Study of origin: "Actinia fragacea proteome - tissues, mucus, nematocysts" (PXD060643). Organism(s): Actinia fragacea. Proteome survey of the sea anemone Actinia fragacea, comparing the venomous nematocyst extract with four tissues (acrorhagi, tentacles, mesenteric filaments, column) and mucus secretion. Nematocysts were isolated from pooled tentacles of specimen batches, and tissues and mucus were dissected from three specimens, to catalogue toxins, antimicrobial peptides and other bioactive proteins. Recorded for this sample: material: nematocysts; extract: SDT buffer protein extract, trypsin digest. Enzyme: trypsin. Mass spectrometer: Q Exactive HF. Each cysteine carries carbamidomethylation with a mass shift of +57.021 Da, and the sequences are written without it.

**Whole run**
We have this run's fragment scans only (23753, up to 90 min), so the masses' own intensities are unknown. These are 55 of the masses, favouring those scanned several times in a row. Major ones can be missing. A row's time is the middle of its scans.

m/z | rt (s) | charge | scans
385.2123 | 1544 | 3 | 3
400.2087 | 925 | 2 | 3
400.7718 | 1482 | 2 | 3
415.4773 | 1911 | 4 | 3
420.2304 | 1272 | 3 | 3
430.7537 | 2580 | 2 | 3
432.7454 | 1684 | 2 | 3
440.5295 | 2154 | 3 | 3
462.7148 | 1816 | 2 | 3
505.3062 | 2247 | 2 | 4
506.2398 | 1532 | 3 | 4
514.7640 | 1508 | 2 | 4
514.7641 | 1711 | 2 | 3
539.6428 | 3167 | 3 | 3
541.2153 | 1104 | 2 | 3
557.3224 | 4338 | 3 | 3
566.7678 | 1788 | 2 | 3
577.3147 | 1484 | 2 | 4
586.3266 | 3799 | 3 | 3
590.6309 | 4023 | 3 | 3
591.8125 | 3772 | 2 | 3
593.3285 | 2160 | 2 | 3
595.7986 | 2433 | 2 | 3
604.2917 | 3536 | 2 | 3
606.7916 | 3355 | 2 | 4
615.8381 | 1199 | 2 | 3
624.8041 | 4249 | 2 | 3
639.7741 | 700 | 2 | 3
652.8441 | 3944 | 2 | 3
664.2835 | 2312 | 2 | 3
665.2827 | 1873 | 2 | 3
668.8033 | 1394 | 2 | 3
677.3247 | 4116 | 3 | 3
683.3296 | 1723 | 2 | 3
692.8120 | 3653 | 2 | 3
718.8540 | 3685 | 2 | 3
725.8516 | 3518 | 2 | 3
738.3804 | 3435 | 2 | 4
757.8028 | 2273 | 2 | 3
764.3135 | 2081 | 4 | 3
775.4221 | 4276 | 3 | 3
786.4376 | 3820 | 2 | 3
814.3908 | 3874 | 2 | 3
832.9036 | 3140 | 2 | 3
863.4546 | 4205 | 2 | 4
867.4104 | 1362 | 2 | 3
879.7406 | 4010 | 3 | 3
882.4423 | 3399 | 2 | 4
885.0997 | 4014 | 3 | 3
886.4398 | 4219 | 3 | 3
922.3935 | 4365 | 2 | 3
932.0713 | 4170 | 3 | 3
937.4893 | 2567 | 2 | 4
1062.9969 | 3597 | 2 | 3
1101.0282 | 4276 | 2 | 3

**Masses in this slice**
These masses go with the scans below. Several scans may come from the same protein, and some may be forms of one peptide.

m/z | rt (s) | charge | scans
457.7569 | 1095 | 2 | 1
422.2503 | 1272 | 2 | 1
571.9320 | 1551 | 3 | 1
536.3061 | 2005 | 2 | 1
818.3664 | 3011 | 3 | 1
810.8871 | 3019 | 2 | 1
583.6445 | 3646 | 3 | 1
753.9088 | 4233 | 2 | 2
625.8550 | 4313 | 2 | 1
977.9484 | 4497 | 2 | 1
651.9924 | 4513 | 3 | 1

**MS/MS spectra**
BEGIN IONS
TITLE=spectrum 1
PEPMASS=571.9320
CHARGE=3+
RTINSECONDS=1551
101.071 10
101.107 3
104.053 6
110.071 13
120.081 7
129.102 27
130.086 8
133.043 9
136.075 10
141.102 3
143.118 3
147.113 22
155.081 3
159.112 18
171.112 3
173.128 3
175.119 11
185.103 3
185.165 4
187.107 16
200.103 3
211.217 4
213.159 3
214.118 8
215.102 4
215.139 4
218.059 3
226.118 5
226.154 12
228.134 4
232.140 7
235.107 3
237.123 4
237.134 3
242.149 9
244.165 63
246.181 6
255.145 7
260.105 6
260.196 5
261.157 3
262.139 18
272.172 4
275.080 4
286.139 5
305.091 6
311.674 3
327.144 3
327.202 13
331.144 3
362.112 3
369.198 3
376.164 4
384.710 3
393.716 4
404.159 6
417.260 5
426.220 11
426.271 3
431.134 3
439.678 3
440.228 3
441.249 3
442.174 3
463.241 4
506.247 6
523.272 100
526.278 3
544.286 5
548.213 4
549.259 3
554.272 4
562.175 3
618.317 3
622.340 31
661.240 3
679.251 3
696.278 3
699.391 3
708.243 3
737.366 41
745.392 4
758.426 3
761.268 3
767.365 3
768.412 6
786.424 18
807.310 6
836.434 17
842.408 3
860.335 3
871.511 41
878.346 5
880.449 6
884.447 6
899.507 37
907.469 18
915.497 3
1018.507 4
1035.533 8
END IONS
Sequence: VSGCGSMQAVDVPGHGR
Assignment confidence: very strong
Annotated peaks: {"Imm-Q": 101.071, "Imm-M": 104.053, "Imm-H": 110.071, "Imm-C(cam)": 133.043, "AV-CO internal": 143.118, "PG internal": 155.081, "a2+": 159.112, "AV internal": 171.112, "y1+": 175.119, "y3++": 185.103, "b2+": 187.107, "QA internal": 200.103, "VD internal": 215.102, "GC internal": 218.059, "b3-H2O+": 226.118, "y2+": 232.140, "MQ internal": 260.105, "y5++": 262.139, "GCG internal": 275.080, "AVD internal": 286.139, "SGC internal": 305.091, "y6++": 311.674, "MQA internal": 331.144, "SGCG internal": 362.112, "y3+": 369.198, "a4+": 376.164, "b4+": 404.159, "y4+": 426.220, "y5-NH3+": 506.247, "y5+": 523.272, "b6+": 548.213, "y6+": 622.340, "b7-H2O+": 661.240, "b7+": 679.251, "y7+": 737.366, "b8+": 807.310, "y8+": 836.434, "b9-H2O+": 860.335, "b9+": 878.346, "y9+": 907.469, "y10-NH3+": 1018.507, "y10+": 1035.533}

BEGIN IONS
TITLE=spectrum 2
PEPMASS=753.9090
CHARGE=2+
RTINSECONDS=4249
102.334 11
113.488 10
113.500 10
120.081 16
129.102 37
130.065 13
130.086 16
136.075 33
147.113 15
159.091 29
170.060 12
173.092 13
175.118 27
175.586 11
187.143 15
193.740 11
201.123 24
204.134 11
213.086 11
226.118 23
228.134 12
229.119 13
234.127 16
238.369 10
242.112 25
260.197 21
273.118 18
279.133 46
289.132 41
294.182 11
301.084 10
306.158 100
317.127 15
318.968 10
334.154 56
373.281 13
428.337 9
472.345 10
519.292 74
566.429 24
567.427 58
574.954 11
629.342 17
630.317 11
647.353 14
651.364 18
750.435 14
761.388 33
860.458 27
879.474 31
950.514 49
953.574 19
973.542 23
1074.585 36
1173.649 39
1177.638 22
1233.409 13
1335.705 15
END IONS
Sequence: WFVTLVNQPQFK
Assignment confidence: very strong
Annotated peaks: {"Imm-F": 120.081, "y1-H2O+": 129.102, "y1-NH3+": 130.086, "y1+": 147.113, "Imm-W": 159.091, "y2+": 294.182, "a2+": 306.158, "b2+": 334.154, "y4+": 519.292, "b5-H2O+": 629.342, "y5-NH3+": 630.317, "b5+": 647.353, "y6+": 761.388, "b7+": 860.458, "y8+": 973.542, "y9+": 1074.585, "y10+": 1173.649}

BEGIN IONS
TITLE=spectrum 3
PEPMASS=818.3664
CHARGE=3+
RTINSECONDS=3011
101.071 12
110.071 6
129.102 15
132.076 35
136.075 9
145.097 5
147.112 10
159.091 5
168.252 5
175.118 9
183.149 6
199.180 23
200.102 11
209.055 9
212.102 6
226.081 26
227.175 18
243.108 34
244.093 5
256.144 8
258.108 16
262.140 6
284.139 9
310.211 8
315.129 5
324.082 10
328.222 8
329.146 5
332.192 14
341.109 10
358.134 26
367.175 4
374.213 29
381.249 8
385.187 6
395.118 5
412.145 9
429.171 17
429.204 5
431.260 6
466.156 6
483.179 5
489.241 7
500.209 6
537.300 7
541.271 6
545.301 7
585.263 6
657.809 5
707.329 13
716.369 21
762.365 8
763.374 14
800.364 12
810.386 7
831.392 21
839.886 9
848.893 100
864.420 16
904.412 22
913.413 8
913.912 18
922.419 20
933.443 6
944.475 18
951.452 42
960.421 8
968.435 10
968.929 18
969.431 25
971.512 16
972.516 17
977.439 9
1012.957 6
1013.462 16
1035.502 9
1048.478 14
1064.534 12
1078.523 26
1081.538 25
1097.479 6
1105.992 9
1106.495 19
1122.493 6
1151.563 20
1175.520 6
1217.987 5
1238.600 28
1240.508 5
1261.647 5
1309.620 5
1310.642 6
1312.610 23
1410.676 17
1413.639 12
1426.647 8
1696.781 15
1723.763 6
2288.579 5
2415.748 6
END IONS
Sequence: NQDAAQEPWTCAHLDNLDQAR
Assignment confidence: very strong
Annotated peaks: {"Imm-Q": 101.071, "Imm-H": 110.071, "Imm-W": 159.091, "y1+": 175.118, "AQ internal": 200.102, "b2-NH3+": 226.081, "b2+": 243.108, "QD internal": 244.093, "PW-CO internal": 256.144, "QE internal": 258.108, "PW internal": 284.139, "QDA internal": 315.129, "AQE internal": 329.146, "b3-NH3+": 341.109, "b3+": 358.134, "PWT-H2O internal": 367.175, "y3+": 374.213, "PWT internal": 385.187, "b4-NH3+": 412.145, "b4+": 429.171, "b5-NH3+": 483.179, "y4+": 489.241, "b5+": 500.209, "y9++": 541.271, "y12++": 707.329, "y6+": 716.369, "y13++": 800.364, "y7+": 831.392, "y14-H2O++": 839.886, "y14++": 848.893, "y15-H2O++": 904.412, "y15++": 913.413, "y8+": 944.475, "y16-H2O++": 968.435, "y16-NH3++": 968.929, "y16-NH3++ M+1": 969.431, "y16++": 977.439, "y17++": 1012.957, "y18++": 1048.478, "y9+": 1081.538, "y19-NH3++": 1097.479, "y19++": 1105.992, "y19++ M+1": 1106.495, "y11+": 1312.610, "y12+": 1413.639, "y14+": 1696.781}

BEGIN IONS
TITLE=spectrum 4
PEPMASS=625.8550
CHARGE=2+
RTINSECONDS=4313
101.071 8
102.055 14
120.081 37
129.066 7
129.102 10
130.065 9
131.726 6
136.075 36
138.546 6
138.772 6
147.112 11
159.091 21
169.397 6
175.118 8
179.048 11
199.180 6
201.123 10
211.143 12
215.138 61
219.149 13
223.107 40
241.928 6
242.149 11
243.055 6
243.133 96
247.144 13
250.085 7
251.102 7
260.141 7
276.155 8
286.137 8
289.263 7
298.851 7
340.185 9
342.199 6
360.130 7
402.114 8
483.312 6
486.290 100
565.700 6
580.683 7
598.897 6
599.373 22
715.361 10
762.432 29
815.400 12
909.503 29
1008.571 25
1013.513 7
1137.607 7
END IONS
Sequence: IEVFYLPLEK
Assignment confidence: very strong
Annotated peaks: {"Imm-E": 102.055, "Imm-F": 120.081, "y1-H2O+": 129.102, "Imm-Y": 136.075, "y1+": 147.112, "LP internal": 211.143, "a2+": 215.138, "VF-CO internal": 219.149, "b2+": 243.133, "VF internal": 247.144, "y2+": 276.155, "PLE internal": 340.185, "b3+": 342.199, "y4+": 486.290, "y5+": 599.373, "y6+": 762.432, "y7+": 909.503, "y8+": 1008.571, "y9+": 1137.607}

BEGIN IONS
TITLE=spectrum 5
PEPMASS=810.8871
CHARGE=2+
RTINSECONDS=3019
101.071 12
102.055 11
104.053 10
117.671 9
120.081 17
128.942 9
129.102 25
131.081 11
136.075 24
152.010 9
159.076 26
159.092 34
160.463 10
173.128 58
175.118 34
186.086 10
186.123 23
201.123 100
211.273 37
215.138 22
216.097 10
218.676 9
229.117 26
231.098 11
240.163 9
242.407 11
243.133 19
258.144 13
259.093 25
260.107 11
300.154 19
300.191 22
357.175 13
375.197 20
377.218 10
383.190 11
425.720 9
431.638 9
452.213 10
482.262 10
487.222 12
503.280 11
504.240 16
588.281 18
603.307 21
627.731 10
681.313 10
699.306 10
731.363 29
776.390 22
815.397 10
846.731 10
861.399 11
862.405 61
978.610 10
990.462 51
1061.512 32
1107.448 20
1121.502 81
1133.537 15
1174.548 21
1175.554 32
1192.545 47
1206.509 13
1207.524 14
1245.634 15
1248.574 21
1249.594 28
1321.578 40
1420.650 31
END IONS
Sequence: TVVEAMQMQVEAER
Assignment confidence: very strong
Annotated peaks: {"Imm-Q": 101.071, "Imm-E": 102.055, "Imm-M": 104.053, "a2+": 173.128, "y1+": 175.118, "b2+": 201.123, "VE internal": 229.117, "MQ internal": 260.107, "VEA internal": 300.154, "b3+": 300.191, "QVE internal": 357.175, "y3+": 375.197, "b5-H2O+": 482.262, "y4+": 504.240, "y5+": 603.307, "y6+": 731.363, "y7+": 862.405, "y8+": 990.462, "y9+": 1121.502, "y10+": 1192.545, "y11+": 1321.578, "y12+": 1420.650}

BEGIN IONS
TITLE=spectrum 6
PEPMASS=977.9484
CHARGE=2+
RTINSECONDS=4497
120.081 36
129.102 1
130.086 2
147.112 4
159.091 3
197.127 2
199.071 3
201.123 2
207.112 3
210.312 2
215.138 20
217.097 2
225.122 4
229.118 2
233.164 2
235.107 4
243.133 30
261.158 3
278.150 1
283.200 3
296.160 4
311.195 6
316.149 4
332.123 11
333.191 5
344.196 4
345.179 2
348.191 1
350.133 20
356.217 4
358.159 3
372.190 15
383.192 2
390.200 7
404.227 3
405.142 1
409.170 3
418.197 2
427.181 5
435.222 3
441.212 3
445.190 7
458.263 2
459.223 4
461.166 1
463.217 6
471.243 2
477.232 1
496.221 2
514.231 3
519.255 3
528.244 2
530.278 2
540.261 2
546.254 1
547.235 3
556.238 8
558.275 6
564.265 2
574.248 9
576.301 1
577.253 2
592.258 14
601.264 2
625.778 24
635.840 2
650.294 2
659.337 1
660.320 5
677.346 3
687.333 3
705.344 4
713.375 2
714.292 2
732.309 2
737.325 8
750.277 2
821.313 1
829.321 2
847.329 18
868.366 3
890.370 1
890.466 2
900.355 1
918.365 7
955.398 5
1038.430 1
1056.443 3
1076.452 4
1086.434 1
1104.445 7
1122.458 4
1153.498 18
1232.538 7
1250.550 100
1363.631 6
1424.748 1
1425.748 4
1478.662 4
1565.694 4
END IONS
Sequence: ELFSDLPPTSMSMDAWK
Assignment confidence: very strong
Annotated peaks: {"Imm-F": 120.081, "y1-H2O+": 129.102, "y1-NH3+": 130.086, "y1+": 147.112, "Imm-W": 159.091, "DL-CO internal": 201.123, "FS-CO internal": 207.112, "a2+": 215.138, "FS-H2O internal": 217.097, "b2-H2O+": 225.122, "DL internal": 229.118, "LF-CO internal": 233.164, "FS internal": 235.107, "b2+": 243.133, "LF internal": 261.158, "PPT-H2O internal": 278.150, "PPT internal": 296.160, "SDL internal": 316.149, "FSD-H2O internal": 332.123, "y2+": 333.191, "LFS internal": 348.191, "FSD internal": 350.133, "b3-H2O+": 372.190, "PPTS internal": 383.192, "b3+": 390.200, "y3+": 404.227, "SMDA internal": 405.142, "b4-H2O+": 459.223, "LFSD internal": 463.217, "b4+": 477.232, "PPTSM internal": 514.231, "y4+": 519.255, "a5+": 564.265, "b5-H2O+": 574.248, "y10++": 577.253, "b5+": 592.258, "PPTSMS internal": 601.264, "y11++": 625.778, "y5+": 650.294, "a6+": 677.346, "b6-H2O+": 687.333, "b6+": 705.344, "y6+": 737.325, "y7+": 868.366, "y8+": 955.398, "y9-H2O+": 1038.430, "y9+": 1056.443, "y10+": 1153.498, "y11-H2O+": 1232.538, "y11+": 1250.550, "y12+": 1363.631, "y13+": 1478.662, "y14+": 1565.694}

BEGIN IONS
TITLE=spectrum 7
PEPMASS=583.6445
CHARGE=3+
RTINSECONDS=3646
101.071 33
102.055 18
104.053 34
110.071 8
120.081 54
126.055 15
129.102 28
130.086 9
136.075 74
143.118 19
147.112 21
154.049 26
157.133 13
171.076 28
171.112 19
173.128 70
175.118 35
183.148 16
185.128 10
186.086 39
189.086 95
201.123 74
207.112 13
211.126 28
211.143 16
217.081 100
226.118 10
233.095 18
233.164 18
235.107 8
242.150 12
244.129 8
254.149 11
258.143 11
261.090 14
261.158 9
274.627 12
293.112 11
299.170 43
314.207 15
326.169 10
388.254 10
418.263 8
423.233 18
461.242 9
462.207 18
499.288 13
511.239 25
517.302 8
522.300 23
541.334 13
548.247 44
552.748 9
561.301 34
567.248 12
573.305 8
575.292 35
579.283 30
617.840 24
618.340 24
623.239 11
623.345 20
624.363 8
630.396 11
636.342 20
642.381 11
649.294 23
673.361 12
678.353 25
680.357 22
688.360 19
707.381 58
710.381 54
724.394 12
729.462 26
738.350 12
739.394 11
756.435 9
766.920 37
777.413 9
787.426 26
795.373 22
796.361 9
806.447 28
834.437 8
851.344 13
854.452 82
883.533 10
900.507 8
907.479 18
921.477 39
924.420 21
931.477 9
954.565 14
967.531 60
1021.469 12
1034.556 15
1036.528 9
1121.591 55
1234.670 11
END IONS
Sequence: SELGQISLDKVFQER
Assignment confidence: very strong
Annotated peaks: {"Imm-Q": 101.071, "Imm-E": 102.055, "Imm-F": 120.081, "y1+": 175.118, "a2+": 189.086, "b2+": 217.081, "LGQ internal": 299.170, "ISL internal": 314.207, "y7++": 461.242, "y9++": 561.301, "y4+": 579.283, "y10++": 617.840, "y10++ M+1": 618.340, "y11-NH3++": 673.361, "y5+": 678.353, "y12++": 710.381, "y13++": 766.920, "y6+": 806.447, "y7+": 921.477, "y8+": 1034.556, "y9+": 1121.591, "y10+": 1234.670}

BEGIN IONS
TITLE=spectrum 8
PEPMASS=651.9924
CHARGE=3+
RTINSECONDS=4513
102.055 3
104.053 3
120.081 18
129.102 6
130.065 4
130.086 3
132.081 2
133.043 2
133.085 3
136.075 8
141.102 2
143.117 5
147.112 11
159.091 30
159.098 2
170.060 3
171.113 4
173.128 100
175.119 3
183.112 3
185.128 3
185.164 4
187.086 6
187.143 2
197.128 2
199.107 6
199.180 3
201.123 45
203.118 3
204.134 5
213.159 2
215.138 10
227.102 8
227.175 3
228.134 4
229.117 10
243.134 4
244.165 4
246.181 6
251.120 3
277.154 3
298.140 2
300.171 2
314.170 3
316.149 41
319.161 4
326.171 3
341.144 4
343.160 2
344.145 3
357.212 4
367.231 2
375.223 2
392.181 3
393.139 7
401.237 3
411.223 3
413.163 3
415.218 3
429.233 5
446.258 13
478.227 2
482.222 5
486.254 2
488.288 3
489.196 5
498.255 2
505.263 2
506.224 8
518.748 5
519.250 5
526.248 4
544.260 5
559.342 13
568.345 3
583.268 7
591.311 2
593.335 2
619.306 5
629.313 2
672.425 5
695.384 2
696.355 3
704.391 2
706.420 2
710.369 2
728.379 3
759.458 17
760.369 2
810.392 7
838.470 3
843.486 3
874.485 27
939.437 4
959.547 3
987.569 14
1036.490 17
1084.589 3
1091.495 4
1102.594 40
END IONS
Sequence: INDYLLWPENLTYDGK
Assignment confidence: very strong
Annotated peaks: {"Imm-E": 102.055, "y1-H2O+": 129.102, "y1-NH3+": 130.086, "Imm-Y": 136.075, "y1+": 147.112, "Imm-W": 159.091, "y2+": 204.134, "b2+": 228.134, "y3+": 319.161, "b3+": 343.160, "a4+": 478.227, "y4+": 482.222, "b4-NH3+": 489.196, "b4+": 506.224, "y9++": 518.748, "y9++ M+1": 519.250, "y5+": 583.268, "a5+": 591.311, "b5+": 619.306, "y6+": 696.355, "y7+": 810.392, "y8+": 939.437, "y9+": 1036.490}

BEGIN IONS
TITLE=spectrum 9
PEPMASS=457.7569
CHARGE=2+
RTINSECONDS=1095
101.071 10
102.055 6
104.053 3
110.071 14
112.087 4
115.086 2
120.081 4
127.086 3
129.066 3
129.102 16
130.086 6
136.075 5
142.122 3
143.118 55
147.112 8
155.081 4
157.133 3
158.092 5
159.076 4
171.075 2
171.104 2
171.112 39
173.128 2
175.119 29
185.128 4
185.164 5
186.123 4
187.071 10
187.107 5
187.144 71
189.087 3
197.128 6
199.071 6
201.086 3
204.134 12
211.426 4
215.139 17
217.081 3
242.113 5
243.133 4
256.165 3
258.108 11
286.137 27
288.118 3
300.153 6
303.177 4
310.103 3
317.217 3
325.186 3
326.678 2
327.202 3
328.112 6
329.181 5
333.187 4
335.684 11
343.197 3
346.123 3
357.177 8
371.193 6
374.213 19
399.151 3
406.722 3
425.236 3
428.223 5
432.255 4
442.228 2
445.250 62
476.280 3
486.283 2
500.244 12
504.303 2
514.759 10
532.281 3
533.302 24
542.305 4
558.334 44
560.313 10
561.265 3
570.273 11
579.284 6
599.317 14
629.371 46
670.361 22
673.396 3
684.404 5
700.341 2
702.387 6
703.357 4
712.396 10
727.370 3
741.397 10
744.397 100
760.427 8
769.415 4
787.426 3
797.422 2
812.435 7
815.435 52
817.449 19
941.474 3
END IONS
Sequence: VADALAAQR
Assignment confidence: very strong
Annotated peaks: {"Imm-Q": 101.071, "Imm-R-NH3": 112.087, "a2+": 143.118, "AL-CO internal": 157.133, "y1-NH3+": 158.092, "AD-CO internal": 159.076, "b2+": 171.112, "y1+": 175.119, "AL internal": 185.128, "AD internal": 187.071, "ALA internal": 256.165, "ADA internal": 258.108, "b3+": 286.137, "DAL internal": 300.153, "y2+": 303.177, "ALAA internal": 327.202, "a4+": 329.181, "b4+": 357.177, "ADAL internal": 371.193, "y3+": 374.213, "y4-NH3+": 428.223, "y4+": 445.250, "y5+": 558.334, "y6+": 629.371, "y7-NH3+": 727.370, "y7+": 744.397, "y8-H2O+": 797.422, "y8+": 815.435}
Apparently also in the isolation window: TIESEAAHGTVTR (3+), giving b2+ 215.139, y4+ 476.280, y5+ 533.302, y6+ 670.361, y7+ 741.397, y8+ 812.435, y9+ 941.474

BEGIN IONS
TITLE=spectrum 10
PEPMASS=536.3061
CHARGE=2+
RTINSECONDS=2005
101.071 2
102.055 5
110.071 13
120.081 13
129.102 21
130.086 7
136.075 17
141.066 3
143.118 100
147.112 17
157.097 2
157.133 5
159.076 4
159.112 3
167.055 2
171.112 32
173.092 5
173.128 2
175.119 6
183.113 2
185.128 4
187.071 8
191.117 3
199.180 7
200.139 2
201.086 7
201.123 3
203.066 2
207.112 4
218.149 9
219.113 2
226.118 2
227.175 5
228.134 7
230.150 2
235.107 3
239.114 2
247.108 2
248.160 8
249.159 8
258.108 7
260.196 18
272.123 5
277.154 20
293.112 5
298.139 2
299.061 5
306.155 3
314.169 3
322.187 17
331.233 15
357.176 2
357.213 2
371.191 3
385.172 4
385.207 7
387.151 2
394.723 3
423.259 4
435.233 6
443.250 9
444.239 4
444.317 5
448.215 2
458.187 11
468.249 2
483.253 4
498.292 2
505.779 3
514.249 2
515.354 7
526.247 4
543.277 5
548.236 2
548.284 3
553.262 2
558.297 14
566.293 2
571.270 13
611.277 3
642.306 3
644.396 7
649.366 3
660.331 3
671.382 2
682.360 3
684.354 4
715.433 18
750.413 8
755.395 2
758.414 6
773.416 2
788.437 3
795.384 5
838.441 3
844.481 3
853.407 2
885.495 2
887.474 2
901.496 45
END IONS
Sequence: AVGEAEAIIAK
Assignment confidence: very strong
Annotated peaks: {"Imm-E": 102.055, "y1-H2O+": 129.102, "y1-NH3+": 130.086, "a2+": 143.118, "y1+": 147.112, "b2+": 171.112, "a3+": 200.139, "y2-NH3+": 201.123, "y2+": 218.149, "b3+": 228.134, "GEA internal": 258.108, "AEA internal": 272.123, "EAI internal": 314.169, "y3+": 331.233, "b4+": 357.176, "AEAI internal": 385.207, "GEAE internal": 387.151, "y4+": 444.317, "y5+": 515.354, "y6+": 644.396, "y7+": 715.433, "y8+": 844.481, "y9+": 901.496}

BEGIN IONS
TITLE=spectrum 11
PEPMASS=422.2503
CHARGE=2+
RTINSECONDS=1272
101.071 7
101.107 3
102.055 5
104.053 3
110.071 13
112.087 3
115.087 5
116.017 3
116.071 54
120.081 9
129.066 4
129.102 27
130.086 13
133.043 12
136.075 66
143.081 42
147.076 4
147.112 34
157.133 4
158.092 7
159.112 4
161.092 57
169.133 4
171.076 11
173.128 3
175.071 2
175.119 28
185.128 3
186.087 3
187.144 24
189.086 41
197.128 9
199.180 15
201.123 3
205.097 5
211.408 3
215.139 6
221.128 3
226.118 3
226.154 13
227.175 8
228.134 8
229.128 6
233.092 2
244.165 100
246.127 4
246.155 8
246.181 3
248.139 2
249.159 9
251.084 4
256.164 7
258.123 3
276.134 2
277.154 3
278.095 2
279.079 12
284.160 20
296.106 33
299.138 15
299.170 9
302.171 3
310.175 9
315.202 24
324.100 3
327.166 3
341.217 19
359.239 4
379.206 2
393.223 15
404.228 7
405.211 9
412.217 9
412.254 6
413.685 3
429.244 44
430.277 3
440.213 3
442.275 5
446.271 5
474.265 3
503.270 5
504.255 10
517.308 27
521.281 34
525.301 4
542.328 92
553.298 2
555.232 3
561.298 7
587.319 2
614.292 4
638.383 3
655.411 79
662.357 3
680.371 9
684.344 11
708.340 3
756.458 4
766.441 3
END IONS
Sequence: STIINAPK
Assignment confidence: very strong
Annotated peaks: {"Imm-K": 101.107, "y1-H2O+": 129.102, "y1-NH3+": 130.086, "y1+": 147.112, "NA-CO internal": 158.092, "a2+": 161.092, "b2-H2O+": 171.076, "NA internal": 186.087, "TI-CO internal": 187.144, "b2+": 189.086, "TI-H2O internal": 197.128, "II-CO internal": 199.180, "TI internal": 215.139, "y2-H2O+": 226.154, "II internal": 227.175, "IN internal": 228.134, "y2+": 244.165, "b3-H2O+": 284.160, "INA internal": 299.170, "b3+": 302.171, "y3+": 315.202, "IIN internal": 341.217, "y4-NH3+": 412.217, "IINA internal": 412.254, "y4+": 429.244, "y5-NH3+": 525.301, "y5+": 542.328, "y6-NH3+": 638.383, "y6+": 655.411, "y7+": 756.458}

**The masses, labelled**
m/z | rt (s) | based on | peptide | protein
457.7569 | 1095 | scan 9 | VADALAAQR | Stomatin-like protein 2, mitochondrial (A0A6P8IA31)
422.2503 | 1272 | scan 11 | STIINAPK | Trichohyalin-like (A0A6P8HY01)
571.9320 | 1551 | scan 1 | VSGCGSMQAVDVPGHGR | Trichohyalin-like (A0A6P8HY01)
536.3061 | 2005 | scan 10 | AVGEAEAIIAK | Stomatin-like protein 2, mitochondrial (A0A6P8IA31)
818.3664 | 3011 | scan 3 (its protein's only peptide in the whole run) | NQDAAQEPWTCAHLDNLDQAR | Protein wntless homolog (A0A6P8IAS8) (rests on one peptide)
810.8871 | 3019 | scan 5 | TVVEAMQMQVEAER | Stomatin-like protein 2, mitochondrial (A0A6P8IA31)
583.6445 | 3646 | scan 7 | SELGQISLDKVFQER | Stomatin-like protein 2, mitochondrial (A0A6P8IA31)
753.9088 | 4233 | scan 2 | WFVTLVNQPQFK | Elongation factor 1-gamma (A0A6P8HTP2)
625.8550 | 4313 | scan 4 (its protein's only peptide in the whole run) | IEVFYLPLEK | Uridine diphosphate glucose pyrophosphatase NUDT14 (A0A6P8H6Q4) (rests on one peptide)
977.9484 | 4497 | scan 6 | ELFSDLPPTSMSMDAWK | Elongation factor 1-gamma (A0A6P8HTP2)
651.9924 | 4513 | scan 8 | INDYLLWPENLTYDGK | Elongation factor 1-gamma (A0A6P8HTP2)

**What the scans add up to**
- Scans 1 and 11: 2 peptides of Trichohyalin-like (LOC116294146, A0A6P8HY01, Actinia tenebrosa). These scans cover residues 60-67 and 113-129 of its 2391 residues.
- Scans 2, 6 and 8: 3 peptides of Elongation factor 1-gamma (LOC116295945, A0A6P8HTP2, Actinia tenebrosa). These scans cover residues 186-197, 260-276 and 395-410 of its 419 residues.
- Scans 5, 7, 9 and 10: 4 peptides of Stomatin-like protein 2, mitochondrial (LOC116297468, A0A6P8IA31, Actinia tenebrosa). These scans cover residues 147-161, 196-209, 251-261 and 272-280 of its 413 residues.